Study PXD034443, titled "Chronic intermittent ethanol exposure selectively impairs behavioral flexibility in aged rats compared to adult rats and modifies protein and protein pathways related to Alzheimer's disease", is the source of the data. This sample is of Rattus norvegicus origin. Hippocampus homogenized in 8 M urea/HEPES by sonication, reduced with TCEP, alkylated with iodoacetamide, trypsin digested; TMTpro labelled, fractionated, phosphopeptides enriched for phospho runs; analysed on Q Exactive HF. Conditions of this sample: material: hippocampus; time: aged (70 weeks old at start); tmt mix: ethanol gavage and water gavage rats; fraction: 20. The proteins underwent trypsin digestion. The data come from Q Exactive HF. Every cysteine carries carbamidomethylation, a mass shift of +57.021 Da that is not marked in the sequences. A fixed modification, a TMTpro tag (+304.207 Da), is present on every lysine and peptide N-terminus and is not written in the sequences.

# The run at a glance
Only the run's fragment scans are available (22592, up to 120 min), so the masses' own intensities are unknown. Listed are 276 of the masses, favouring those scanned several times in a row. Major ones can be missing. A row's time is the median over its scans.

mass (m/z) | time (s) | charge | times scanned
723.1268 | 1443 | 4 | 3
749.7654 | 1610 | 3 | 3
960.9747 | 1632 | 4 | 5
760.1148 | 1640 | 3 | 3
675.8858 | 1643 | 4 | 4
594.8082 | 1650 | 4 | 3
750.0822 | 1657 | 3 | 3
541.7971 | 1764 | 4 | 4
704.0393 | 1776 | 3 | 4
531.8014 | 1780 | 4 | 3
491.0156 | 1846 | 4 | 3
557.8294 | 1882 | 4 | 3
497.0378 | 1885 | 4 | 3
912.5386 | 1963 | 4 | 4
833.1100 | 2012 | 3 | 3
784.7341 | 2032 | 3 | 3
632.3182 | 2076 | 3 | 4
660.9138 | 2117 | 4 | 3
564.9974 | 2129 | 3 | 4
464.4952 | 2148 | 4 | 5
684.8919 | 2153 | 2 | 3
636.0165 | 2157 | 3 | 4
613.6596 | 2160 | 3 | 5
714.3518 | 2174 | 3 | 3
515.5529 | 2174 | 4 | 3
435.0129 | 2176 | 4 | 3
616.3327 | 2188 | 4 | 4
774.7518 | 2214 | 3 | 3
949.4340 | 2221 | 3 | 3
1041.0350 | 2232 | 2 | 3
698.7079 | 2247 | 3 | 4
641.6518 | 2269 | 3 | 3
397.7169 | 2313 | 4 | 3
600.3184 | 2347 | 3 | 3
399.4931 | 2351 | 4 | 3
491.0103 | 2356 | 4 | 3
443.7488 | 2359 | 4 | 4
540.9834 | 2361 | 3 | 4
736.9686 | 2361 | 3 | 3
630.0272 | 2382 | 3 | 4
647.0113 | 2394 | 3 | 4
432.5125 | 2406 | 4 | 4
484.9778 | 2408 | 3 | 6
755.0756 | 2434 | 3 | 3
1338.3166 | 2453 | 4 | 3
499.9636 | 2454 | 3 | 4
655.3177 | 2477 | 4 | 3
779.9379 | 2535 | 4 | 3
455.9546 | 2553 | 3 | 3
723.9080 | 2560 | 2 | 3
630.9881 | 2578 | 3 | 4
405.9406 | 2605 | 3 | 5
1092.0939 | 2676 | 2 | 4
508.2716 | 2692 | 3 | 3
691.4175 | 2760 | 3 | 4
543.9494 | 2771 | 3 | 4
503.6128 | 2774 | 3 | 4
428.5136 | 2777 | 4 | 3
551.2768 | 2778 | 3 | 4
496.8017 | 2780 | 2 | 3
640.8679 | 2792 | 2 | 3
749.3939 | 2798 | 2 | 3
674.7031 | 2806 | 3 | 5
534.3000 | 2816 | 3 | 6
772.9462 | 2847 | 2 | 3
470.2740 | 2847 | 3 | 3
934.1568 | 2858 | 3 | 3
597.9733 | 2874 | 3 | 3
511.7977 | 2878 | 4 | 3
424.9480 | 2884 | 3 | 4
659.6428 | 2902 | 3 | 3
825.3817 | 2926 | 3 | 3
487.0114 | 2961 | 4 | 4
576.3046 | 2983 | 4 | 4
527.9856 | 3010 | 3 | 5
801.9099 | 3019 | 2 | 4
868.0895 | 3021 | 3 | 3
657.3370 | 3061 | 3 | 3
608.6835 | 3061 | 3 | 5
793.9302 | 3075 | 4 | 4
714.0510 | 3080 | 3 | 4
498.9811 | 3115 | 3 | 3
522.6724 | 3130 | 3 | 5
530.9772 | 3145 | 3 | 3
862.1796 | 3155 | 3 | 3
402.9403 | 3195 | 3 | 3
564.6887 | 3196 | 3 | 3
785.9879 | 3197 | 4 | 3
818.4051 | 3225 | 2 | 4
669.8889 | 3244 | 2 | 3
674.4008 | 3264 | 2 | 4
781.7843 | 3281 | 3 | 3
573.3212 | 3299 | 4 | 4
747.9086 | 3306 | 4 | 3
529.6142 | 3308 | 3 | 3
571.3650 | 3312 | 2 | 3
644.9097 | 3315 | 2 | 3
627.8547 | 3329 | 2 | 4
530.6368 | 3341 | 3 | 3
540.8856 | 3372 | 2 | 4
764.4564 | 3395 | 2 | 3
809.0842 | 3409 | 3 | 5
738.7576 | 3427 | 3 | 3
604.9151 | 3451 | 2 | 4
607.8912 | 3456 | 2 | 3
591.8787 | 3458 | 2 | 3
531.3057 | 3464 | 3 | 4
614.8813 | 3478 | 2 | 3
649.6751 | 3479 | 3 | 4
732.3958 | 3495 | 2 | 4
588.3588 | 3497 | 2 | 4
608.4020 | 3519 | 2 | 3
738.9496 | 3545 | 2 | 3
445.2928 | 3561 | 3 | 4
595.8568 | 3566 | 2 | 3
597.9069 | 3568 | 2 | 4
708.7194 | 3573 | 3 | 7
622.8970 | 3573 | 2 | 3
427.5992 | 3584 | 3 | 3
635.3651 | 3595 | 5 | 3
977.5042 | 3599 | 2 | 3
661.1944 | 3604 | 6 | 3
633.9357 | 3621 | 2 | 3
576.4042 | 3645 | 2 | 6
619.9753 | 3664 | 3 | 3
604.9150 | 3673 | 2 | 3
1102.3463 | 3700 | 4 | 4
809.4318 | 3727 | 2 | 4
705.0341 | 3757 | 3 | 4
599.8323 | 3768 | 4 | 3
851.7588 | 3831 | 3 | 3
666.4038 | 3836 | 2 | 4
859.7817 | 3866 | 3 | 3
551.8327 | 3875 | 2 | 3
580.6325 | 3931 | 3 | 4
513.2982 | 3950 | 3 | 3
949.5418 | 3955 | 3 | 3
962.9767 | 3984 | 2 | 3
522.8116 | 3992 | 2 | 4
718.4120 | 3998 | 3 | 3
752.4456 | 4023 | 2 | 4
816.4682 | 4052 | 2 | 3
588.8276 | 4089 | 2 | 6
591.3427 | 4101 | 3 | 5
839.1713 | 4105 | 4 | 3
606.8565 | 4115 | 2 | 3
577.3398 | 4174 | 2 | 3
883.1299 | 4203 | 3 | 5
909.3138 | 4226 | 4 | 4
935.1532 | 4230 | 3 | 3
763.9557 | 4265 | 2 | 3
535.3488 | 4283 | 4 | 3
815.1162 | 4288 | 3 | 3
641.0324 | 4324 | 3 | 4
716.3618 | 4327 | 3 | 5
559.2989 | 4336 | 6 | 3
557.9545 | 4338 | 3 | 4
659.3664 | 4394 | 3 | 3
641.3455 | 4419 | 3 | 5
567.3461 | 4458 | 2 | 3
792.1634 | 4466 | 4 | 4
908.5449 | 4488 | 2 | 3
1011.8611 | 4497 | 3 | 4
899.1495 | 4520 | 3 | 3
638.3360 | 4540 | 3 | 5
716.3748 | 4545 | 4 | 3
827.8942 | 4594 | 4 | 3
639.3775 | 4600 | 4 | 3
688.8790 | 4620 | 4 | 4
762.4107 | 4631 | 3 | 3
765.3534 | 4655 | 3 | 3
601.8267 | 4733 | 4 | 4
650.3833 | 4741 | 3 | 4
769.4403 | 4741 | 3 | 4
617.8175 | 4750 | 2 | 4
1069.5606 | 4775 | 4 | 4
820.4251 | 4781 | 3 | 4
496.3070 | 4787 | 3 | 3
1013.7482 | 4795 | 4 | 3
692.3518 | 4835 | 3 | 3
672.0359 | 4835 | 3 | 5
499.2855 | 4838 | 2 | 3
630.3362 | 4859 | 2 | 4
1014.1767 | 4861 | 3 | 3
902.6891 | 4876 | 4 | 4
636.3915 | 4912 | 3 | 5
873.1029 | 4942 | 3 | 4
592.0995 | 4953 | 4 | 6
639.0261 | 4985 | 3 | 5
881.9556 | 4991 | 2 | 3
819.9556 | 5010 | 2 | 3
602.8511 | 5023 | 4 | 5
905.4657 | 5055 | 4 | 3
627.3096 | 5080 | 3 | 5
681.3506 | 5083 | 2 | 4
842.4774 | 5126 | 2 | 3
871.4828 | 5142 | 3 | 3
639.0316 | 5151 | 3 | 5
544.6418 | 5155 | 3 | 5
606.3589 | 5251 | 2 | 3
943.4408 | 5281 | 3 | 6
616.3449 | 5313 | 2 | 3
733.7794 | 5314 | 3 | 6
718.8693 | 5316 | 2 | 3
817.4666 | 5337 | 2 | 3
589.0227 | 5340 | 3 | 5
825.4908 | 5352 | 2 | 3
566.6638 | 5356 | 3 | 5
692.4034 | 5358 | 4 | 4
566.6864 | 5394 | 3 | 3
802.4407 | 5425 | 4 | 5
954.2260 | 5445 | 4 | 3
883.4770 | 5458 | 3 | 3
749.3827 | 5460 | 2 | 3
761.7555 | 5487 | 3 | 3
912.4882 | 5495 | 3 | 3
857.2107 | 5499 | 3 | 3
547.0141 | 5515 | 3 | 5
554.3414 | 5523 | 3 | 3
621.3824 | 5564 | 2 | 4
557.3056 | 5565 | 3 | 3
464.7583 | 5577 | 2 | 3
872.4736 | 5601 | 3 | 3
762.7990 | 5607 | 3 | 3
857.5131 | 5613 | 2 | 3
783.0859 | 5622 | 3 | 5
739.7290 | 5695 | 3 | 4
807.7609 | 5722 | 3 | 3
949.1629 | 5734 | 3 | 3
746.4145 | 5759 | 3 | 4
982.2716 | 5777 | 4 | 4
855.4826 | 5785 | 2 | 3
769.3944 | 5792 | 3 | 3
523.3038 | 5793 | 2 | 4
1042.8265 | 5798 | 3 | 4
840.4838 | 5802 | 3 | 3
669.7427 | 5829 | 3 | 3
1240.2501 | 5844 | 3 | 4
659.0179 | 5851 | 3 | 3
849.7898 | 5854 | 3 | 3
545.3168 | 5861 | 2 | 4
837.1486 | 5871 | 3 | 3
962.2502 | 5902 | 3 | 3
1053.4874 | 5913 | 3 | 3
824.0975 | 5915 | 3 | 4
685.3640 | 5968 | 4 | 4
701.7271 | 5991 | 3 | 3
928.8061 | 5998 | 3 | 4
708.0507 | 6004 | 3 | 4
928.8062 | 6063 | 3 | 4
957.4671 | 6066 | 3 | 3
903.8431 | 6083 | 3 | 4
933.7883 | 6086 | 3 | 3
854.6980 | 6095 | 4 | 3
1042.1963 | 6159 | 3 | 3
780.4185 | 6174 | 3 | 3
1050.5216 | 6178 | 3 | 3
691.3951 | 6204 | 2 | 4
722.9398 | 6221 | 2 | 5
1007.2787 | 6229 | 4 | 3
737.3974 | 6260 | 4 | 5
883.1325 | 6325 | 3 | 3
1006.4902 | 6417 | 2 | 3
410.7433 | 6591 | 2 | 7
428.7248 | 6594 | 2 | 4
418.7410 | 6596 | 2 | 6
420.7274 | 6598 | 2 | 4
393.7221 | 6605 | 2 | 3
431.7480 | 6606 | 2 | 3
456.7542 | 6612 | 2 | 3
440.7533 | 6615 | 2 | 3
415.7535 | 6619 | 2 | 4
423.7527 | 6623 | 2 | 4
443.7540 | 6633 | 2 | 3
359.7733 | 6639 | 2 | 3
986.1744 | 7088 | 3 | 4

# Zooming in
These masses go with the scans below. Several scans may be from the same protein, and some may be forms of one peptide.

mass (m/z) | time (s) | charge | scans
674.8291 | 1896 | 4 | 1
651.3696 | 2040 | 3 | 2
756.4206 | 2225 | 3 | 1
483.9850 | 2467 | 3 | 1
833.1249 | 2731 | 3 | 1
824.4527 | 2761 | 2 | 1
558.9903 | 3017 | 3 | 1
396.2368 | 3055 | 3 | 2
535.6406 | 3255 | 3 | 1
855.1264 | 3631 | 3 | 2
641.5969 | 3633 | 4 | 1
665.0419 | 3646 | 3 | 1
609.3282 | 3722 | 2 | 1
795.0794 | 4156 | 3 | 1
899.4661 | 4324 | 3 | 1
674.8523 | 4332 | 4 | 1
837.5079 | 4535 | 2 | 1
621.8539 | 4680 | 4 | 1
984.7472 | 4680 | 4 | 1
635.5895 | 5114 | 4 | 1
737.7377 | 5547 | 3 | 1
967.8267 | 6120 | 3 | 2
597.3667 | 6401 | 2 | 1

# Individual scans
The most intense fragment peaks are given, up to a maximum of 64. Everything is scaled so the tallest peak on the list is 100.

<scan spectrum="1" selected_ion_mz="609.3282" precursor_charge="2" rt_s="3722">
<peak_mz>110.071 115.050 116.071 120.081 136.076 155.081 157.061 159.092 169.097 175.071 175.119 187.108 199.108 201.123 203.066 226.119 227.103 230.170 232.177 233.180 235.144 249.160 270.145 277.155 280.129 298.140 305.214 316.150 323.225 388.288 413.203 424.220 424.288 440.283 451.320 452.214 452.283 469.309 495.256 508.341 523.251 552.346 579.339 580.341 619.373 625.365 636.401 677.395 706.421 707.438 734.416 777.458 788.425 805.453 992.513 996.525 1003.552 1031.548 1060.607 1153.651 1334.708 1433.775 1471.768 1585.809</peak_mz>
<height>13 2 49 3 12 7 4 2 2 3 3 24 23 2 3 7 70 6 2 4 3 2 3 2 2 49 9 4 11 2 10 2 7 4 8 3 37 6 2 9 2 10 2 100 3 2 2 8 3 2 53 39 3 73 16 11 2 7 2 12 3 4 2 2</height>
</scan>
Peptide: FQPGAPEAP
Confidence: very strong, 99%
Source protein: Mitogen-activated protein kinase 3 (Mapk3, P21708)
Identified fragments:
m/z 116.071: y(1)
m/z 187.108: y(2)
m/z 316.150: y(3)
m/z 413.203: y(4)
m/z 452.283: b(1)
m/z 580.341: b(2)
m/z 677.395: b(3)
m/z 734.416: b(4)
m/z 805.453: b(5)
m/z 1031.548: b(7)
m/z 169.097: y(2)-18
m/z 298.140: y(3)-18
m/z 523.251: y(6)-18
m/z 788.425: b(5)-17
m/z 424.288: a(1)
m/z 552.346: a(2)
m/z 706.421: a(4)
m/z 777.458: a(5)
m/z 1003.552: a(7)
m/z 155.081: internal-PG
m/z 199.108: internal-PE-28
m/z 226.119: internal-QP
m/z 227.103: internal-PE
m/z 452.214: internal-PGAPE
m/z 120.081: immonium F
m/z 305.214: whole tag

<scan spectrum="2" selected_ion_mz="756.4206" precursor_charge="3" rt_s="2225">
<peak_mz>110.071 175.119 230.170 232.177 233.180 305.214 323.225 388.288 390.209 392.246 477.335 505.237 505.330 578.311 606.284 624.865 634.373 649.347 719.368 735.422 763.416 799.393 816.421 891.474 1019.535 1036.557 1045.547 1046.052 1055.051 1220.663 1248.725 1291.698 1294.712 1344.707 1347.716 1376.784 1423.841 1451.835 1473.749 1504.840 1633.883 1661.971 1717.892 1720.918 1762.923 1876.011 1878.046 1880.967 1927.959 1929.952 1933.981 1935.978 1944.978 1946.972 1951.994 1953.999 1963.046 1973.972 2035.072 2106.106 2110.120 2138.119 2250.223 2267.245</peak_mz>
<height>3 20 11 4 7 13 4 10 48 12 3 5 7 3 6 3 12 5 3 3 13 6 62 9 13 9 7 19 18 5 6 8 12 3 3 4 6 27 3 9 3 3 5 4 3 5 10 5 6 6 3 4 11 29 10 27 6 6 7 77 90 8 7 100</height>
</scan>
Peptide: SIEEQQKPLTDSQR
Confidence: very strong, 99%
Source protein: Protein argonaute-2 (Ago2, Q9QZ81)
Identified fragments:
m/z 175.119: y(1)
m/z 390.209: y(3)
m/z 505.237: y(4)
m/z 606.284: y(5)
m/z 719.368: y(6)
m/z 816.421: y(7)
m/z 1248.725: y(8)
m/z 624.865: y(8)^2+
m/z 1376.784: y(9)
m/z 1504.840: y(10)
m/z 1633.883: y(11)
m/z 1762.923: y(12)
m/z 1876.011: y(13)
m/z 392.246: b(1)
m/z 505.330: b(2)
m/z 634.373: b(3)
m/z 763.416: b(4)
m/z 891.474: b(5)
m/z 1019.535: b(6)
m/z 1451.835: b(7)
m/z 1661.971: b(9)
m/z 1878.046: b(11)
m/z 799.393: y(7)-17
m/z 477.335: a(2)
m/z 735.422: a(4)
m/z 1423.841: a(7)
m/z 2267.245: p
m/z 305.214: whole tag

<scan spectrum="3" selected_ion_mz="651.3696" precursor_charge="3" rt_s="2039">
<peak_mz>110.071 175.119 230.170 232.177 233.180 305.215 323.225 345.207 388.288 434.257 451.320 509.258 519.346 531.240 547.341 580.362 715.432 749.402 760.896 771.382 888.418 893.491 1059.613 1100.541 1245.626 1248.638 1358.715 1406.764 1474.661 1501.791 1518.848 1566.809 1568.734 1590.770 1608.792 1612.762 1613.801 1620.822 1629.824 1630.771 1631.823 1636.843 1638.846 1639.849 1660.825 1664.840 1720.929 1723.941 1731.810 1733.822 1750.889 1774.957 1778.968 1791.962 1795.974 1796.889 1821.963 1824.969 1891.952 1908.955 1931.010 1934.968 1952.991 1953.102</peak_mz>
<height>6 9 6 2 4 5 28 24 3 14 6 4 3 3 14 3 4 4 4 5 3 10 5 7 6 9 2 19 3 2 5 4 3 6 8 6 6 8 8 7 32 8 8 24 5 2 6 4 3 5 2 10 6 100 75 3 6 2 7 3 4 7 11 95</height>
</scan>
Peptide: EIPATSRPSEEK
Confidence: strong, 90%
Source protein: Ataxin-1 (Atxn1, Q63540)
Identified fragments:
m/z 451.320: y(1)
m/z 580.362: y(2)
m/z 893.491: y(5)
m/z 1518.848: y(11)
m/z 434.257: b(1)
m/z 547.341: b(2)
m/z 715.432: b(4)
m/z 1059.613: b(7)
m/z 1501.791: b(11)
m/z 519.346: a(2)
m/z 305.215: whole tag

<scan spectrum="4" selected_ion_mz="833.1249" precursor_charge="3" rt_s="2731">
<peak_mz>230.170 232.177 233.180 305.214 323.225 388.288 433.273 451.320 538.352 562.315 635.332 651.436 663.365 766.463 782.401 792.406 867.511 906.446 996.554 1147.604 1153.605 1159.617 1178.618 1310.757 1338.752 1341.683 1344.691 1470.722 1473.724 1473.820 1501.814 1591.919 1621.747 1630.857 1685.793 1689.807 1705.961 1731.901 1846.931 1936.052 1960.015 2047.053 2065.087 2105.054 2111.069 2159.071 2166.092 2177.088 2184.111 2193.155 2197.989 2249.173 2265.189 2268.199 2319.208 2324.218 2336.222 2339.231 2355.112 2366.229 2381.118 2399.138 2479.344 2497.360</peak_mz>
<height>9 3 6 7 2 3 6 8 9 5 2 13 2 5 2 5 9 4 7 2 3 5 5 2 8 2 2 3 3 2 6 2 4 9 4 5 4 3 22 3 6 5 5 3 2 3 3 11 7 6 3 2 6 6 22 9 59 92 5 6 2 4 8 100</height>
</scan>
Peptide: QETENKYETDLSK
Confidence: very strong, 99%
Source protein: SH3 and multiple ankyrin repeat domains protein 2 (Shank2, Q9QX74)
Identified fragments:
m/z 451.320: y(1)
m/z 538.352: y(2)
m/z 651.436: y(3)
m/z 766.463: y(4)
m/z 867.511: y(5)
m/z 996.554: y(6)
m/z 1159.617: y(7)
m/z 1591.919: y(8)
m/z 1705.961: y(9)
m/z 1936.052: y(11)
m/z 2065.087: y(12)
m/z 433.273: b(1)
m/z 562.315: b(2)
m/z 663.365: b(3)
m/z 792.406: b(4)
m/z 906.446: b(5)
m/z 1338.752: b(6)
m/z 1501.814: b(7)
m/z 1630.857: b(8)
m/z 1731.901: b(9)
m/z 1846.931: b(10)
m/z 1960.015: b(11)
m/z 2047.053: b(12)
m/z 1310.757: a(6)
m/z 1473.820: a(7)
m/z 2497.360: p
m/z 305.214: whole tag

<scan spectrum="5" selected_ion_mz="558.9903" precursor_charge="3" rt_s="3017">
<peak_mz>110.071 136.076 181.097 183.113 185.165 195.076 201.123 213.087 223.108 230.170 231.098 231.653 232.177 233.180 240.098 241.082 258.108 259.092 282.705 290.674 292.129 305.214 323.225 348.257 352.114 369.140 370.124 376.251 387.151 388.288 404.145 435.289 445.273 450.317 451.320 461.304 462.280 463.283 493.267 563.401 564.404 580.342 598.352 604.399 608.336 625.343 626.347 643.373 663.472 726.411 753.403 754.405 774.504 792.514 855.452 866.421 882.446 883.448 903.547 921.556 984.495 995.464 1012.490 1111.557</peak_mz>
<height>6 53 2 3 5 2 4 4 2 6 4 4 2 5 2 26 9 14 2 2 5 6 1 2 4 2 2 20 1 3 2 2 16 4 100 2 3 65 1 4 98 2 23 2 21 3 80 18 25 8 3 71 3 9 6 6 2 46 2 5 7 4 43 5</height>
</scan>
Peptide: ASYQEEVIK
Confidence: very strong, 99%
Source protein: Adenylate cyclase type 9 (Adcy9, M0R5U4)
Identified fragments:
m/z 451.320: y(1)
m/z 564.404: y(2)
m/z 282.705: y(2)^2+
m/z 663.472: y(3)
m/z 792.514: y(4)
m/z 921.556: y(5)
m/z 376.251: b(1)
m/z 463.283: b(2)
m/z 626.347: b(3)
m/z 754.405: b(4)
m/z 883.448: b(5)
m/z 1012.490: b(6)
m/z 1111.557: b(7)
m/z 774.504: y(4)-18
m/z 903.547: y(5)-18
m/z 445.273: b(2)-18
m/z 608.336: b(3)-18
m/z 866.421: b(5)-17
m/z 995.464: b(6)-17
m/z 348.257: a(1)
m/z 435.289: a(2)
m/z 598.352: a(3)
m/z 726.411: a(4)
m/z 855.452: a(5)
m/z 984.495: a(6)
m/z 231.098: internal-EE-28
m/z 240.098: internal-QE-18
m/z 241.082: internal-EE-18
m/z 258.108: internal-QE
m/z 259.092: internal-EE
m/z 292.129: internal-YQ
m/z 369.140: internal-QEE-18
m/z 387.151: internal-QEE
m/z 136.076: immonium Y
m/z 305.214: whole tag

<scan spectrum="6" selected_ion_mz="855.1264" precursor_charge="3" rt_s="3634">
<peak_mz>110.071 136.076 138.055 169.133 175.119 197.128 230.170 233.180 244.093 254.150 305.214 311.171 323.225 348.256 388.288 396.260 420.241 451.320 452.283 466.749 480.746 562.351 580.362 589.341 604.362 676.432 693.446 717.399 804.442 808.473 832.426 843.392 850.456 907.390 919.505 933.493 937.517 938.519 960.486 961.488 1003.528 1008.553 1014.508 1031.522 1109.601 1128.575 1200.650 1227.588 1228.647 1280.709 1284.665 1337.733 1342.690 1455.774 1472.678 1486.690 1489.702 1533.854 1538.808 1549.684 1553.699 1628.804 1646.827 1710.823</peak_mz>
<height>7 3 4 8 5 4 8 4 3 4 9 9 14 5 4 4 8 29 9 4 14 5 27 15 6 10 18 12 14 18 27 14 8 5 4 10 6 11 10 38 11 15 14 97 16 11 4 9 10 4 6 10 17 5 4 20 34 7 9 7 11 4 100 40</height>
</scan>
Peptide: FHQDQAPVGGLTAEDIEK
Confidence: very strong, 99%
Source protein: Atypical kinase COQ8A, mitochondrial (Coq8a, Q5BJQ0)
Identified fragments:
m/z 451.320: y(1)
m/z 580.362: y(2)
m/z 693.446: y(3)
m/z 808.473: y(4)
m/z 937.517: y(5)
m/z 1008.553: y(6)
m/z 1109.601: y(7)
m/z 452.283: b(1)
m/z 589.341: b(2)
m/z 717.399: b(3)
m/z 832.426: b(4)
m/z 960.486: b(5)
m/z 480.746: b(5)^2+
m/z 1031.522: b(6)
m/z 1128.575: b(7)
m/z 1284.665: b(9)
m/z 562.351: y(2)-18
m/z 919.505: y(5)-18
m/z 1003.528: a(6)
m/z 169.133: internal-PV-28
m/z 197.128: internal-PV
m/z 244.093: internal-QD
m/z 254.150: internal-PVG
m/z 311.171: internal-PVGG
m/z 110.071: immonium H
m/z 305.214: whole tag

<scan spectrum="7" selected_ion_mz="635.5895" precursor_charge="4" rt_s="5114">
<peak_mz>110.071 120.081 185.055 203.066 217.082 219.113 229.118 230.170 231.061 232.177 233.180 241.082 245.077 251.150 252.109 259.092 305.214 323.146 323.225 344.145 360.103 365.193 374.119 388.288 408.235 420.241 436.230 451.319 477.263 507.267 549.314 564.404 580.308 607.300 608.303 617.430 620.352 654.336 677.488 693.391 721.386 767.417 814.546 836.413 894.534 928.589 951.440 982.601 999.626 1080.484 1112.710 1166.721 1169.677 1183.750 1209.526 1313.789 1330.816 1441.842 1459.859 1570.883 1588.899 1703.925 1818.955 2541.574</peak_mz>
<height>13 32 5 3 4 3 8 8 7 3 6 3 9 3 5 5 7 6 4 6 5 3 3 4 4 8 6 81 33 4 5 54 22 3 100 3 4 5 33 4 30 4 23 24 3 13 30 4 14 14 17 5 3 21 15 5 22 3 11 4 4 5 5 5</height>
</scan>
Peptide: DGMLDDEEFALANHLIK
Confidence: very strong, 99%
Source protein: EH domain-containing protein 3 (Ehd3, Q8R491)
Identified fragments:
m/z 451.319: y(1)
m/z 564.404: y(2)
m/z 677.488: y(3)
m/z 814.546: y(4)
m/z 928.589: y(5)
m/z 999.626: y(6)
m/z 1112.710: y(7)
m/z 1183.750: y(8)
m/z 1330.816: y(9)
m/z 1459.859: y(10)
m/z 1588.899: y(11)
m/z 1703.925: y(12)
m/z 1818.955: y(13)
m/z 420.241: b(1)
m/z 477.263: b(2)
m/z 608.303: b(3)
m/z 721.386: b(4)
m/z 836.413: b(5)
m/z 951.440: b(6)
m/z 1080.484: b(7)
m/z 1209.526: b(8)
m/z 982.601: y(6)-17
m/z 1166.721: y(8)-17
m/z 1313.789: y(9)-17
m/z 1441.842: y(10)-18
m/z 1570.883: y(11)-18
m/z 580.308: a(3)
m/z 693.391: a(4)
m/z 203.066: internal-DD-28
m/z 217.082: internal-DE-28
m/z 219.113: internal-FA
m/z 229.118: internal-LD
m/z 231.061: internal-DD
m/z 241.082: internal-EE-18
m/z 245.077: internal-DE
m/z 251.150: internal-HL
m/z 252.109: internal-NH
m/z 259.092: internal-EE
m/z 323.146: internal-ANH
m/z 344.145: internal-LDD
m/z 360.103: internal-DDE
m/z 365.193: internal-NHL
m/z 374.119: internal-DEE
m/z 436.230: internal-LANH
m/z 110.071: immonium H
m/z 120.081: immonium F
m/z 305.214: whole tag

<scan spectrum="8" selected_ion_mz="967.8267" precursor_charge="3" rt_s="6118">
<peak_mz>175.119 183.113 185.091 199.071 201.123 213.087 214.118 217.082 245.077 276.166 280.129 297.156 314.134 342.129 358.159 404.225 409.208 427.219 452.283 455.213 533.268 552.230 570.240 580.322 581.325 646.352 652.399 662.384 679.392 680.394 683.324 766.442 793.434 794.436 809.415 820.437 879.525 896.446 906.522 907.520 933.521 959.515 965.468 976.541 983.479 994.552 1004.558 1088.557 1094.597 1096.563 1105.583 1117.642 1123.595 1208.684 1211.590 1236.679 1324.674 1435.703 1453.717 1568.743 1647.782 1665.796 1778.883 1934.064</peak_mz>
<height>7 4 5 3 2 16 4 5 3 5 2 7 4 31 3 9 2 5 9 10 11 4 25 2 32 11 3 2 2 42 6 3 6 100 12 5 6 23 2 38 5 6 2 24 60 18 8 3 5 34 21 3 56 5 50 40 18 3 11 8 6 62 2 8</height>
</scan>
Peptide: FEVNISELPDEIDISSYIEQTR
Confidence: very strong, 99%
Source protein: Spliceosome RNA helicase Ddx39b (Ddx39b, Q63413)
Identified fragments:
m/z 175.119: y(1)
m/z 276.166: y(2)
m/z 404.225: y(3)
m/z 533.268: y(4)
m/z 646.352: y(5)
m/z 809.415: y(6)
m/z 896.446: y(7)
m/z 983.479: y(8)
m/z 1096.563: y(9)
m/z 1211.590: y(10)
m/z 1324.674: y(11)
m/z 1453.717: y(12)
m/z 1568.743: y(13)
m/z 1665.796: y(14)
m/z 1778.883: y(15)
m/z 452.283: b(1)
m/z 581.325: b(2)
m/z 680.394: b(3)
m/z 794.436: b(4)
m/z 907.520: b(5)
m/z 994.552: b(6)
m/z 1123.595: b(7)
m/z 1236.679: b(8)
m/z 965.468: y(8)-18
m/z 1435.703: y(12)-18
m/z 1647.782: y(14)-18
m/z 662.384: b(3)-18
m/z 976.541: b(6)-18
m/z 1105.583: b(7)-18
m/z 652.399: a(3)
m/z 766.442: a(4)
m/z 879.525: a(5)
m/z 1208.684: a(8)
m/z 183.113: internal-IS-18
m/z 185.091: internal-PD-28
m/z 199.071: internal-SE-18
m/z 201.123: internal-IS
m/z 213.087: internal-PD
m/z 214.118: internal-VN
m/z 217.082: internal-SE
m/z 245.077: internal-DE
m/z 342.129: internal-PDE
m/z 358.159: internal-DEI
m/z 427.219: internal-SELP
m/z 455.213: internal-ELPD
m/z 570.240: internal-PDEID
m/z 683.324: internal-PDEIDI

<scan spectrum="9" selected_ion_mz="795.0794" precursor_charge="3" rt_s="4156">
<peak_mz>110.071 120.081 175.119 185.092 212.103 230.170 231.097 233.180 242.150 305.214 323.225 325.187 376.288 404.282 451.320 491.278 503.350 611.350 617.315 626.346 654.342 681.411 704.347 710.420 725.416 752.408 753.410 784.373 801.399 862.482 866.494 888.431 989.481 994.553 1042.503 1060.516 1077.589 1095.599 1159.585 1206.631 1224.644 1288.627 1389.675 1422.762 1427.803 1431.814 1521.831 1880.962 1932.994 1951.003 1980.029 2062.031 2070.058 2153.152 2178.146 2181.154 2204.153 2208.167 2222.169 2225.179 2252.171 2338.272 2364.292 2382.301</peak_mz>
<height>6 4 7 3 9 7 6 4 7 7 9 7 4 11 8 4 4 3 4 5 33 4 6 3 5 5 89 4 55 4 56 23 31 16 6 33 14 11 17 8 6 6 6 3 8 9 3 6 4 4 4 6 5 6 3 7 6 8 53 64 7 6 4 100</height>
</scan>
Peptide: EGYVLQTEVATSPSGAWQR
Confidence: very strong, 99%
Source protein: Myosin phosphatase Rho interacting protein (Mprip, A0A0G2JUR5)
Identified fragments:
m/z 175.119: y(1)
m/z 617.315: y(5)
m/z 704.347: y(6)
m/z 801.399: y(7)
m/z 888.431: y(8)
m/z 989.481: y(9)
m/z 1060.516: y(10)
m/z 1159.585: y(11)
m/z 1288.627: y(12)
m/z 1389.675: y(13)
m/z 491.278: b(2)
m/z 654.342: b(3)
m/z 753.410: b(4)
m/z 866.494: b(5)
m/z 994.553: b(6)
m/z 1095.599: b(7)
m/z 1224.644: b(8)
m/z 784.373: y(7)-17
m/z 1042.503: y(10)-18
m/z 1077.589: b(7)-18
m/z 1206.631: b(8)-18
m/z 626.346: a(3)
m/z 725.416: a(4)
m/z 185.092: internal-SP
m/z 231.097: internal-TE
m/z 242.150: internal-LQ
m/z 305.214: whole tag

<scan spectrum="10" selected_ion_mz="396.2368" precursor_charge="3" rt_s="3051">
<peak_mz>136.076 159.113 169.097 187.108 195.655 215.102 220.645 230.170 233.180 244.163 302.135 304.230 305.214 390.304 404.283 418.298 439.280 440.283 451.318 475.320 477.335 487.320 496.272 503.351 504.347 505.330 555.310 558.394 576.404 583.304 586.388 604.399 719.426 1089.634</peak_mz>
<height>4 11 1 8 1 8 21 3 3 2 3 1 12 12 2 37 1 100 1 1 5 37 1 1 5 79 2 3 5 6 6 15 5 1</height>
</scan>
Peptide: no peptide assigned

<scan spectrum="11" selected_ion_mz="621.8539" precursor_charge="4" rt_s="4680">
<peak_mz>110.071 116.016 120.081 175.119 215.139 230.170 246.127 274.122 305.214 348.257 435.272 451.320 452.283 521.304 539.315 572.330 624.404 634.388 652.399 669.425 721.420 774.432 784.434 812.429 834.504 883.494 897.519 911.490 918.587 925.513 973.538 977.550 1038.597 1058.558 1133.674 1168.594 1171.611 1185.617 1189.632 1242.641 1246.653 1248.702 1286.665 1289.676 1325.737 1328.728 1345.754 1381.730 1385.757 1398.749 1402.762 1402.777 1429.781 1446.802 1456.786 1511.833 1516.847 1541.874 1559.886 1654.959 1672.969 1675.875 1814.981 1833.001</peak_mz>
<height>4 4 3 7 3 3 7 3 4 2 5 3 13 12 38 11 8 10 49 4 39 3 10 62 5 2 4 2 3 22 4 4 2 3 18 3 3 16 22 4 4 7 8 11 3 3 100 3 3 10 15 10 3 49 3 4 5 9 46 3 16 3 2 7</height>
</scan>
Peptide: FSLCILTPDKEHFIR
Confidence: very strong, 99%
Source protein: Myosin phosphatase Rho interacting protein (Mprip, A0A0G2JUR5)
Identified fragments:
m/z 175.119: y(1)
m/z 435.272: y(3)
m/z 572.330: y(4)
m/z 1133.674: y(6)
m/z 1248.702: y(7)
m/z 1345.754: y(8)
m/z 1446.802: y(9)
m/z 1559.886: y(10)
m/z 1672.969: y(11)
m/z 1833.001: y(12)
m/z 973.538: y(13)^2+
m/z 452.283: b(1)
m/z 539.315: b(2)
m/z 652.399: b(3)
m/z 812.429: b(4)
m/z 925.513: b(5)
m/z 1038.597: b(6)
m/z 1328.728: y(8)-17
m/z 1429.781: y(9)-17
m/z 1541.874: y(10)-18
m/z 1654.959: y(11)-18
m/z 1814.981: y(12)-18
m/z 521.304: b(2)-18
m/z 634.388: b(3)-18
m/z 624.404: a(3)
m/z 784.434: a(4)
m/z 897.519: a(5)
m/z 215.139: internal-LT
m/z 246.127: internal-LC-28
m/z 274.122: internal-LC
m/z 774.432: internal-PDKE
m/z 911.490: internal-PDKEH
m/z 1058.558: internal-PDKEHF
m/z 110.071: immonium H
m/z 120.081: immonium F
m/z 305.214: whole tag

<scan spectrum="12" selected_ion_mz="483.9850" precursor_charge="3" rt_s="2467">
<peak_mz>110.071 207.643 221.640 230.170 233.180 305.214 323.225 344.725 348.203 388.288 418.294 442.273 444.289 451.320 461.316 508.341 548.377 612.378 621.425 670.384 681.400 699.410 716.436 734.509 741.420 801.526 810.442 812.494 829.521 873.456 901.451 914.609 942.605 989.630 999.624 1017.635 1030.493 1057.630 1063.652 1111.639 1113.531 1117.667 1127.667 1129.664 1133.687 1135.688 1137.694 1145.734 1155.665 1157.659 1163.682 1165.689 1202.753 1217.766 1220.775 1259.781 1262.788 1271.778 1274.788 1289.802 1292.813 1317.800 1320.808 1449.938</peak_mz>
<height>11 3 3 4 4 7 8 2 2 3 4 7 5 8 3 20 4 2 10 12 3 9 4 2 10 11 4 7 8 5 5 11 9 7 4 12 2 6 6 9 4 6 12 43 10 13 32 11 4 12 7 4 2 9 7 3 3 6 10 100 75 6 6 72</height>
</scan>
Peptide: RPASLIGK
Confidence: strong, 90%
Source protein: Adenylate cyclase type 9 (Adcy9, M0R5U4)
Identified fragments:
m/z 451.320: y(1)
m/z 508.341: y(2)
m/z 621.425: y(3)
m/z 734.509: y(4)
m/z 989.630: y(7)
m/z 461.316: b(1)
m/z 716.436: b(4)
m/z 829.521: b(5)
m/z 942.605: b(6)
m/z 999.624: b(7)
m/z 612.378: b(3)-17
m/z 699.410: b(4)-17
m/z 812.494: b(5)-17
m/z 801.526: a(5)
m/z 914.609: a(6)
m/z 1449.938: p
m/z 305.214: whole tag

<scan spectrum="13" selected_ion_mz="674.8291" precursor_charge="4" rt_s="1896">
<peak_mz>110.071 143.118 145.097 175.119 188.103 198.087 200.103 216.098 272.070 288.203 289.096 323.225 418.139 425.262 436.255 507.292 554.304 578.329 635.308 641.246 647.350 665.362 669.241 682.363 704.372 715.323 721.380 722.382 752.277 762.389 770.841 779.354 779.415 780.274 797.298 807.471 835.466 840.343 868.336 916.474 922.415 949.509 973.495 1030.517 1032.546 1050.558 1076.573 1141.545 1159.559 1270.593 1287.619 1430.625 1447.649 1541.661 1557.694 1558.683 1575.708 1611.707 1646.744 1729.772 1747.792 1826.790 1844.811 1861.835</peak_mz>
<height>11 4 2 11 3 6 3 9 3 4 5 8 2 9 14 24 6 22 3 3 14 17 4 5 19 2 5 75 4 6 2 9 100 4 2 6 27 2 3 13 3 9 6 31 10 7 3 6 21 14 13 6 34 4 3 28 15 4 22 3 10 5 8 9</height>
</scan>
Peptide: MAASGLNTAQCQEGGHPQEHLR
Confidence: very strong, 99%
Source protein: Adenylate cyclase type 9 (Adcy9, M0R5U4)
Identified fragments:
m/z 175.119: y(1)
m/z 288.203: y(2)
m/z 425.262: y(3)
m/z 554.304: y(4)
m/z 682.363: y(5)
m/z 779.415: y(6)
m/z 916.474: y(7)
m/z 973.495: y(8)
m/z 1030.517: y(9)
m/z 1159.559: y(10)
m/z 1287.619: y(11)
m/z 1447.649: y(12)
m/z 1575.708: y(13)
m/z 1646.744: y(14)
m/z 1747.792: y(15)
m/z 1861.835: y(16)
m/z 436.255: b(1)
m/z 507.292: b(2)
m/z 578.329: b(3)
m/z 665.362: b(4)
m/z 722.382: b(5)
m/z 835.466: b(6)
m/z 949.509: b(7)
m/z 1050.558: b(8)
m/z 762.389: y(6)-17
m/z 1141.545: y(10)-18
m/z 1270.593: y(11)-17
m/z 635.308: y(11)-18^2+
m/z 1430.625: y(12)-17
m/z 715.323: y(12)-18^2+
m/z 1557.694: y(13)-18
m/z 1558.683: y(13)-17
m/z 779.354: y(13)-18^2+
m/z 1729.772: y(15)-18
m/z 1844.811: y(16)-17
m/z 922.415: y(16)-18^2+
m/z 647.350: b(4)-18
m/z 704.372: b(5)-18
m/z 1032.546: b(8)-18
m/z 807.471: a(6)
m/z 188.103: internal-NT-28
m/z 198.087: internal-NT-18
m/z 200.103: internal-AQ
m/z 216.098: internal-NT
m/z 289.096: internal-QC
m/z 418.139: internal-CQE
m/z 110.071: immonium H

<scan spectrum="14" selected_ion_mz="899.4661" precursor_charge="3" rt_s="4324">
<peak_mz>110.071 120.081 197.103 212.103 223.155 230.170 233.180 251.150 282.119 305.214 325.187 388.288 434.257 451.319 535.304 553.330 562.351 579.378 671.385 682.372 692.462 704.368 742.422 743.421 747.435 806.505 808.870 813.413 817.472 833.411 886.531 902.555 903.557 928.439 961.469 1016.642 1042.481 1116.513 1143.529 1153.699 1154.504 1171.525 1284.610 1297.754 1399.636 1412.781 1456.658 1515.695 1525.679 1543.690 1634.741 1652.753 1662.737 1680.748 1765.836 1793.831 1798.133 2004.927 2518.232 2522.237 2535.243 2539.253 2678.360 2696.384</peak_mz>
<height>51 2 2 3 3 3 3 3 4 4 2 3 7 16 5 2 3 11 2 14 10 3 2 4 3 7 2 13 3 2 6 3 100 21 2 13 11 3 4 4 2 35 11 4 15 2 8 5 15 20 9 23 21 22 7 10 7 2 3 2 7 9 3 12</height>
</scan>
Peptide: ETFMDNEIDGSHLPNLQK
Confidence: very strong, 99%
Source protein: SH3 and multiple ankyrin repeat domains protein 2 (Shank2, Q9QX74)
Identified fragments:
m/z 451.319: y(1)
m/z 579.378: y(2)
m/z 692.462: y(3)
m/z 806.505: y(4)
m/z 903.557: y(5)
m/z 1016.642: y(6)
m/z 1153.699: y(7)
m/z 1297.754: y(9)
m/z 1412.781: y(10)
m/z 434.257: b(1)
m/z 535.304: b(2)
m/z 682.372: b(3)
m/z 813.413: b(4)
m/z 928.439: b(5)
m/z 1042.481: b(6)
m/z 1171.525: b(7)
m/z 1284.610: b(8)
m/z 1399.636: b(9)
m/z 1456.658: b(10)
m/z 1543.690: b(11)
m/z 1680.748: b(12)
m/z 1793.831: b(13)
m/z 2004.927: b(15)
m/z 562.351: y(2)-17
m/z 886.531: y(5)-17
m/z 1154.504: b(7)-17
m/z 1525.679: b(11)-18
m/z 1662.737: b(12)-18
m/z 1143.529: a(7)
m/z 1515.695: a(11)
m/z 1652.753: a(12)
m/z 1765.836: a(13)
m/z 2696.384: p
m/z 212.103: internal-PN
m/z 223.155: internal-HL-28
m/z 251.150: internal-HL
m/z 282.119: internal-GSH
m/z 325.187: internal-LPN
m/z 110.071: immonium H
m/z 120.081: immonium F
m/z 305.214: whole tag

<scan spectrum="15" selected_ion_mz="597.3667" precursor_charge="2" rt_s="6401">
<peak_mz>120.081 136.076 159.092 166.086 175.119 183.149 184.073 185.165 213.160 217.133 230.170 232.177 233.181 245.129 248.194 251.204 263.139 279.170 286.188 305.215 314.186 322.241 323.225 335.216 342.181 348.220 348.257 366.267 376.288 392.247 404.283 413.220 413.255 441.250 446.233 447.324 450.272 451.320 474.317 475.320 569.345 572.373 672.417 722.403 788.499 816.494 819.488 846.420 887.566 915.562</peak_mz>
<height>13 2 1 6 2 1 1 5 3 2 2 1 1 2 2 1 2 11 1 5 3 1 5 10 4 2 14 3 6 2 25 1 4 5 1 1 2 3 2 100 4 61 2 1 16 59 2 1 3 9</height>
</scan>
Peptide: VAPPFVLF
Confidence: very strong, 98%
Source protein: Cytochrome b-c1 complex subunit 8 (Uqcrq, Q7TQ16)
Identified fragments:
m/z 166.086: y(1)
m/z 279.170: y(2)
m/z 404.283: b(1)
m/z 475.320: b(2)
m/z 572.373: b(3)
m/z 816.494: b(5)
m/z 915.562: b(6)
m/z 376.288: a(1)
m/z 447.324: a(2)
m/z 788.499: a(5)
m/z 887.566: a(6)
m/z 185.165: internal-VL-28
m/z 213.160: internal-VL
m/z 217.133: internal-PF-28
m/z 245.129: internal-PF
m/z 342.181: internal-PPF
m/z 413.220: internal-APPF
m/z 441.250: internal-PPFV
m/z 120.081: immonium F
m/z 305.215: whole tag

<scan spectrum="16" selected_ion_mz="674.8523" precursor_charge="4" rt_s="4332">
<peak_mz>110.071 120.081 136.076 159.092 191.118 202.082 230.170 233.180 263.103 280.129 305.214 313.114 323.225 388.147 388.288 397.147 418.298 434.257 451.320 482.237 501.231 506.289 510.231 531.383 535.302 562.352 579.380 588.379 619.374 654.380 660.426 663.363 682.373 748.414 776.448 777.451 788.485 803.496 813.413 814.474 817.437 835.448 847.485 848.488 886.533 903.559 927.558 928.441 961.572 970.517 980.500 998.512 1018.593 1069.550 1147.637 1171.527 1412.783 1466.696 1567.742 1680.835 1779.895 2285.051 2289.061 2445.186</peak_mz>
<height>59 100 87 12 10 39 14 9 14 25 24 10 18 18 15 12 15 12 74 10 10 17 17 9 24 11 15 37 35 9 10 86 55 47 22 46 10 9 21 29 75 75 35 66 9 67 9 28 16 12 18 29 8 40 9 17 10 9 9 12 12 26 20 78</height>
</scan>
The same neutral mass as scan 14, at another charge and at about the same time. Shared peaks include scan 14's b(3), b(4), b(5), b(7), y(1), y(2), y(5) and y(10).
Peptide: ETFMDNEIDGSHLPNLQK
Confidence: very strong, 99%
Source protein: SH3 and multiple ankyrin repeat domains protein 2 (Shank2, Q9QX74)
Identified fragments:
m/z 451.320: y(1)
m/z 579.380: y(2)
m/z 903.559: y(5)
m/z 1412.783: y(10)
m/z 434.257: b(1)
m/z 535.302: b(2)
m/z 682.373: b(3)
m/z 813.413: b(4)
m/z 928.441: b(5)
m/z 1171.527: b(7)
m/z 562.352: y(2)-17
m/z 886.533: y(5)-17
m/z 654.380: a(3)
m/z 397.147: internal-DGSH
m/z 110.071: immonium H
m/z 120.081: immonium F
m/z 305.214: whole tag

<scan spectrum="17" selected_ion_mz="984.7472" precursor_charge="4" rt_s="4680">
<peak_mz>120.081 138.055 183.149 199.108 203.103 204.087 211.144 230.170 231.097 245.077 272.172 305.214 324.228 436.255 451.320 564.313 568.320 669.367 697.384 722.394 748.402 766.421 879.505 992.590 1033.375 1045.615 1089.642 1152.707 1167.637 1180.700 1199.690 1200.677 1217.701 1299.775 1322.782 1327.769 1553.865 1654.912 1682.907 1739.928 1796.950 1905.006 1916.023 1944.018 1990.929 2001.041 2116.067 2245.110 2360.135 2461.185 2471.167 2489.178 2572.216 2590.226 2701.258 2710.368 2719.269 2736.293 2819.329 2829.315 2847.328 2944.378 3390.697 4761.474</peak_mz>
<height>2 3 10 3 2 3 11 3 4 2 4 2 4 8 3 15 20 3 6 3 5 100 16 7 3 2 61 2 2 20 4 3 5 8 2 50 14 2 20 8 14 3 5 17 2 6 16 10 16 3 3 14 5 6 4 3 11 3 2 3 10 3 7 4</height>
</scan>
Peptide: MQPSKFPEEGGFGDEDETEQPLLPTPGAAPR
Confidence: very strong, 99%
Source protein: SH3 and multiple ankyrin repeat domains protein 2 (Shank2, Q9QX74)
Identified fragments:
m/z 272.172: y(2)
m/z 568.320: y(6)
m/z 669.367: y(7)
m/z 766.421: y(8)
m/z 879.505: y(9)
m/z 992.590: y(10)
m/z 1089.642: y(11)
m/z 1217.701: y(12)
m/z 436.255: b(1)
m/z 564.313: b(2)
m/z 748.402: b(4)
m/z 1180.700: b(5)
m/z 1327.769: b(6)
m/z 1553.865: b(8)
m/z 1682.907: b(9)
m/z 1739.928: b(10)
m/z 1796.950: b(11)
m/z 1944.018: b(12)
m/z 2001.041: b(13)
m/z 2116.067: b(14)
m/z 2245.110: b(15)
m/z 2360.135: b(16)
m/z 2489.178: b(17)
m/z 2590.226: b(18)
m/z 2719.269: b(19)
m/z 2847.328: b(20)
m/z 2944.378: b(21)
m/z 1199.690: y(12)-18
m/z 1200.677: y(12)-17
m/z 2471.167: b(17)-18
m/z 2572.216: b(18)-18
m/z 2701.258: b(19)-18
m/z 2829.315: b(20)-18
m/z 1152.707: a(5)
m/z 1299.775: a(6)
m/z 1654.912: a(9)
m/z 1916.023: a(12)
m/z 2461.185: a(17)
m/z 2819.329: a(20)
m/z 183.149: internal-PL-28
m/z 199.108: internal-PT
m/z 203.103: internal-ET-28
m/z 211.144: internal-PL
m/z 231.097: internal-ET
m/z 245.077: internal-DE
m/z 324.228: internal-PLL
m/z 120.081: immonium F
m/z 305.214: whole tag

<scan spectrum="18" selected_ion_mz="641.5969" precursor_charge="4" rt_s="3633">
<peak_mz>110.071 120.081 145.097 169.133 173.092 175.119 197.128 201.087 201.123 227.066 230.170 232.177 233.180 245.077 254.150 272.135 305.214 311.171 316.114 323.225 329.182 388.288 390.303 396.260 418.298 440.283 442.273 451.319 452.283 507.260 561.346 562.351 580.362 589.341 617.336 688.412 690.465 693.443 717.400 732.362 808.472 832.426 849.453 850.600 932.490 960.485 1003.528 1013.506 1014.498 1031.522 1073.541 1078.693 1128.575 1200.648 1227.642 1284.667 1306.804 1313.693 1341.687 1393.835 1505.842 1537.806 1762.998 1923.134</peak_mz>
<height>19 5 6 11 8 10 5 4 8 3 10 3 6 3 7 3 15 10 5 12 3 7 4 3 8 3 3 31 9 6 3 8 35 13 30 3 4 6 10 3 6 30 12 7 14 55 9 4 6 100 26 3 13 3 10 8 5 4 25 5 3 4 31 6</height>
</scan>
The same neutral mass as scan 6, at another charge and at about the same time. The peaks in common include that scan's b(5), b(6), b(7), b(9), y(1), y(2), y(3) and y(4).
Peptide: FHQDQAPVGGLTAEDIEK
Confidence: very strong, 99%
Source protein: Atypical kinase COQ8A, mitochondrial (Coq8a, Q5BJQ0)
Identified fragments:
m/z 451.319: y(1)
m/z 580.362: y(2)
m/z 693.443: y(3)
m/z 808.472: y(4)
m/z 452.283: b(1)
m/z 589.341: b(2)
m/z 717.400: b(3)
m/z 832.426: b(4)
m/z 960.485: b(5)
m/z 1031.522: b(6)
m/z 1128.575: b(7)
m/z 1227.642: b(8)
m/z 1284.667: b(9)
m/z 1341.687: b(10)
m/z 562.351: y(2)-18
m/z 1013.506: b(6)-18
m/z 1014.498: b(6)-17
m/z 507.260: b(6)-18^2+
m/z 1537.806: b(12)-18
m/z 561.346: a(2)
m/z 932.490: a(5)
m/z 1003.528: a(6)
m/z 1313.693: a(10)
m/z 145.097: internal-TA-28
m/z 169.133: internal-PV-28
m/z 173.092: internal-TA
m/z 197.128: internal-PV
m/z 201.087: internal-AE
m/z 227.066: internal-ED-18
m/z 245.077: internal-ED
m/z 254.150: internal-PVG
m/z 311.171: internal-PVGG
m/z 316.114: internal-AED
m/z 329.182: internal-GGLT
m/z 110.071: immonium H
m/z 120.081: immonium F
m/z 305.214: whole tag

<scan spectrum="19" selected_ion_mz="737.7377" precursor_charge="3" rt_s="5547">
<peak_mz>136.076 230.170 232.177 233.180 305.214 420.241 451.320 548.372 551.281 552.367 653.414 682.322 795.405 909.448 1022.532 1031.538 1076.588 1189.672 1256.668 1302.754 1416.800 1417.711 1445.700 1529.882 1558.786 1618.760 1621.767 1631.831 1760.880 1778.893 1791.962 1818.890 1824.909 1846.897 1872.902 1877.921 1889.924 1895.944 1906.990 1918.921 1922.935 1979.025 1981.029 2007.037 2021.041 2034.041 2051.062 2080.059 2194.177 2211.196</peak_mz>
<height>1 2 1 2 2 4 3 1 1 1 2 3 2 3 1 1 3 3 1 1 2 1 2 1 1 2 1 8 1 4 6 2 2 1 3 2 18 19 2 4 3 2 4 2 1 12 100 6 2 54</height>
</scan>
Peptide: no confident match

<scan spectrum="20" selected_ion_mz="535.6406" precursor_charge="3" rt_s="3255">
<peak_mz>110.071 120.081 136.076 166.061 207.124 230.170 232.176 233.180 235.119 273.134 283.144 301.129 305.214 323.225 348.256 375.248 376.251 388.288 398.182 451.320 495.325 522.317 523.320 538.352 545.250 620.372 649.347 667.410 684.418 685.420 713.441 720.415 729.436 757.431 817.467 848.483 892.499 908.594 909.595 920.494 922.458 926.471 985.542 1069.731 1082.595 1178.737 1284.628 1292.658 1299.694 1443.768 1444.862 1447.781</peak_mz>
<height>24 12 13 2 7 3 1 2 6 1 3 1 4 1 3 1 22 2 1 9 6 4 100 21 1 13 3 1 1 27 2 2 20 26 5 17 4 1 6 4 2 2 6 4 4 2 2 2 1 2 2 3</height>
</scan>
Peptide: AFPHYFSK
Confidence: very strong, 99%
Source protein: Cytochrome b-c1 complex subunit 8 (Uqcrq, Q7TQ16)
Identified fragments:
m/z 451.320: y(1)
m/z 538.352: y(2)
m/z 685.420: y(3)
m/z 848.483: y(4)
m/z 985.542: y(5)
m/z 1082.595: y(6)
m/z 376.251: b(1)
m/z 523.320: b(2)
m/z 620.372: b(3)
m/z 757.431: b(4)
m/z 920.494: b(5)
m/z 667.410: y(3)-18
m/z 348.256: a(1)
m/z 495.325: a(2)
m/z 729.436: a(4)
m/z 892.499: a(5)
m/z 207.124: internal-PH-28
m/z 235.119: internal-PH
m/z 273.134: internal-HY-28
m/z 301.129: internal-HY
m/z 398.182: internal-PHY
m/z 545.250: internal-FPHY
m/z 110.071: immonium H
m/z 120.081: immonium F
m/z 136.076: immonium Y
m/z 305.214: whole tag

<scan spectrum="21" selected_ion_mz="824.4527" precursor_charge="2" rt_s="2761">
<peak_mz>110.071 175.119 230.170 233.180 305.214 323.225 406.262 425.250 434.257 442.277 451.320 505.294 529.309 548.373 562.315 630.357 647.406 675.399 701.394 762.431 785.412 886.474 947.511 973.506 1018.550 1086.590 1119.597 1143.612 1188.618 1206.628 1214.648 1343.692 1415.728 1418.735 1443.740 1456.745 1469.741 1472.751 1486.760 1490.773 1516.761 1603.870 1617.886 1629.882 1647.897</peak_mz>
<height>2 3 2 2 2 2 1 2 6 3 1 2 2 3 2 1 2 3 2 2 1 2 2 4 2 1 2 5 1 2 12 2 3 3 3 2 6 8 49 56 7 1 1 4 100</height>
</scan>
Peptide: EAGLSGQATSPLGR
Confidence: very strong, 99%
Source protein: Atypical kinase COQ8A, mitochondrial (Coq8a, Q5BJQ0)
Identified fragments:
m/z 175.119: y(1)
m/z 442.277: y(4)
m/z 529.309: y(5)
m/z 630.357: y(6)
m/z 701.394: y(7)
m/z 886.474: y(9)
m/z 973.506: y(10)
m/z 1086.590: y(11)
m/z 1143.612: y(12)
m/z 1214.648: y(13)
m/z 434.257: b(1)
m/z 505.294: b(2)
m/z 562.315: b(3)
m/z 675.399: b(4)
m/z 762.431: b(5)
m/z 947.511: b(7)
m/z 1018.550: b(8)
m/z 1119.597: b(9)
m/z 1206.628: b(10)
m/z 425.250: y(4)-17
m/z 1188.618: b(10)-18
m/z 406.262: a(1)
m/z 647.406: a(4)
m/z 1647.897: p
m/z 305.214: whole tag

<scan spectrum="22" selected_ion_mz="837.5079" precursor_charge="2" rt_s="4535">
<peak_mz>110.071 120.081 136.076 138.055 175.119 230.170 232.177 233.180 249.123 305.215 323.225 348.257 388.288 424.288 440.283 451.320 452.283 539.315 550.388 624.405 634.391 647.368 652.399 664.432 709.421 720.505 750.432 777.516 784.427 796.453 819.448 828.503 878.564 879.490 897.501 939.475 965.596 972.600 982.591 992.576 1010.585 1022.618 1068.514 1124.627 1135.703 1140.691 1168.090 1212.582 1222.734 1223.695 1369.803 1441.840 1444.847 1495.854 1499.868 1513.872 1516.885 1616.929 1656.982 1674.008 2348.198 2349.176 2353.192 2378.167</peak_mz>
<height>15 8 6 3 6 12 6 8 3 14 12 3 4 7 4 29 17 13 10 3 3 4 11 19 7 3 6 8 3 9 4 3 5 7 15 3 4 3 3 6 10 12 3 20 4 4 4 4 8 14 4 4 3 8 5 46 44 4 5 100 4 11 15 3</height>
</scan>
Peptide: FSLGSTINVK
Confidence: very strong, 99%
Source protein: Complement C4 (C4, P08649)
Identified fragments:
m/z 451.320: y(1)
m/z 550.388: y(2)
m/z 664.432: y(3)
m/z 777.516: y(4)
m/z 878.564: y(5)
m/z 965.596: y(6)
m/z 1022.618: y(7)
m/z 1135.703: y(8)
m/z 1222.734: y(9)
m/z 452.283: b(1)
m/z 539.315: b(2)
m/z 652.399: b(3)
m/z 709.421: b(4)
m/z 796.453: b(5)
m/z 897.501: b(6)
m/z 1010.585: b(7)
m/z 1124.627: b(8)
m/z 1223.695: b(9)
m/z 634.391: b(3)-18
m/z 879.490: b(6)-18
m/z 992.576: b(7)-18
m/z 424.288: a(1)
m/z 624.405: a(3)
m/z 982.591: a(7)
m/z 828.503: p-18^2+
m/z 1674.008: p
m/z 120.081: immonium F
m/z 305.215: whole tag

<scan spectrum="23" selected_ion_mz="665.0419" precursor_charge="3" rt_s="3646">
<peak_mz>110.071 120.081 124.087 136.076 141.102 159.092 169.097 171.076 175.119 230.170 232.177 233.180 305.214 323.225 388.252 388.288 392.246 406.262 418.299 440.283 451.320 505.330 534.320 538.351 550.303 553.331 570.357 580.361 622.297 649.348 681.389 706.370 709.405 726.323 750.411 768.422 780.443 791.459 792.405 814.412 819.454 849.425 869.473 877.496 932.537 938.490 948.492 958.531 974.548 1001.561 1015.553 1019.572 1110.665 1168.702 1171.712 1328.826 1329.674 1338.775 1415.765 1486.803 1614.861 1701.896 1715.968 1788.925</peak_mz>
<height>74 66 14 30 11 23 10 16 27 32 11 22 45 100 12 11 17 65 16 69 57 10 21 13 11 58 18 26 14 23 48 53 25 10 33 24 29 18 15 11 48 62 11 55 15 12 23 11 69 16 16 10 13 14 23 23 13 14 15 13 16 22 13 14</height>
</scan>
Peptide: TQN(deam)GLLSPPAEEK
Confidence: very strong, 99%
Source protein: Adenylate cyclase type 9 (Adcy9, M0R5U4)
Identified fragments:
m/z 451.320: y(1)
m/z 580.361: y(2)
m/z 709.405: y(3)
m/z 780.443: y(4)
m/z 877.496: y(5)
m/z 974.548: y(6)
m/z 406.262: b(1)
m/z 534.320: b(2)
m/z 649.348: b(3)
m/z 706.370: b(4)
m/z 819.454: b(5)
m/z 932.537: b(6)
m/z 1019.572: b(7)
m/z 1001.561: b(7)-18
m/z 791.459: a(5)
m/z 305.214: whole tag

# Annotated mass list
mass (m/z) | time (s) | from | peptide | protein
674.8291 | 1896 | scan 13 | MAASGLNTAQCQEGGHPQEHLR | Adcy9
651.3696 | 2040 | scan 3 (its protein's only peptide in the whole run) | EIPATSRPSEEK | Atxn1 (rests on one peptide)
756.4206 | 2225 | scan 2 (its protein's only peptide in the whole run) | SIEEQQKPLTDSQR | Ago2 (rests on one peptide)
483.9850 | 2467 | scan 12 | RPASLIGK | Adcy9
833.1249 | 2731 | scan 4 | QETENKYETDLSK | Shank2
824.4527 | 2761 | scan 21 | EAGLSGQATSPLGR | Coq8a
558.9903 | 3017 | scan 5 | ASYQEEVIK | Adcy9
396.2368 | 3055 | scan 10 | no label | -
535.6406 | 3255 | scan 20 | AFPHYFSK | Uqcrq
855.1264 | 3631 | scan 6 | FHQDQAPVGGLTAEDIEK | Coq8a
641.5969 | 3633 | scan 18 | FHQDQAPVGGLTAEDIEK | Coq8a
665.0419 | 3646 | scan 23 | TQN(deam)GLLSPPAEEK | Adcy9
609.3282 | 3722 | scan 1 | FQPGAPEAP | Mapk3
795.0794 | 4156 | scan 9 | EGYVLQTEVATSPSGAWQR | Mprip
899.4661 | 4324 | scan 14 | ETFMDNEIDGSHLPNLQK | Shank2
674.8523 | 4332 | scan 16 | ETFMDNEIDGSHLPNLQK | Shank2
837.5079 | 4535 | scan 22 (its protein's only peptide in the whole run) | FSLGSTINVK | C4 (rests on one peptide)
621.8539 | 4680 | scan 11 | FSLCILTPDKEHFIR | Mprip
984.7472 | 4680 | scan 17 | MQPSKFPEEGGFGDEDETEQPLLPTPGAAPR | Shank2
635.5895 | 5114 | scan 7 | DGMLDDEEFALANHLIK | Ehd3
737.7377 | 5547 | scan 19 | no label | -
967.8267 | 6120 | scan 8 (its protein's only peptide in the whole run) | FEVNISELPDEIDISSYIEQTR | Ddx39b (rests on one peptide)
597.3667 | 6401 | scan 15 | VAPPFVLF | Uqcrq

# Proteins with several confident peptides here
- Scans 4, 14, 16 and 17: 3 peptides of SH3 and multiple ankyrin repeat domains protein 2 (Shank2, Q9QX74). These scans cover residues 746-776, 901-913 and 1430-1447 of its 1474 residues.
- Scans 5, 12, 13 and 23: 4 peptides of Adenylate cyclase type 9 (Adcy9, M0R5U4). These scans cover residues 691-703, 784-792, 993-1000 and 1135-1156 of its 1373 residues.
- Scans 6, 18 and 21: 2 peptides of Atypical kinase COQ8A, mitochondrial (Coq8a, Q5BJQ0). These scans cover residues 128-141 and 164-181 of its 649 residues.
- Scans 9 and 11: 2 peptides of Myosin phosphatase Rho interacting protein (Mprip, A0A0G2JUR5). These scans cover residues 117-131 and 838-856 of its 2428 residues.
- Scans 15 and 20: 2 peptides of Cytochrome b-c1 complex subunit 8 (Uqcrq, Q7TQ16). These scans cover residues 26-33 and 49-56 of its 82 residues.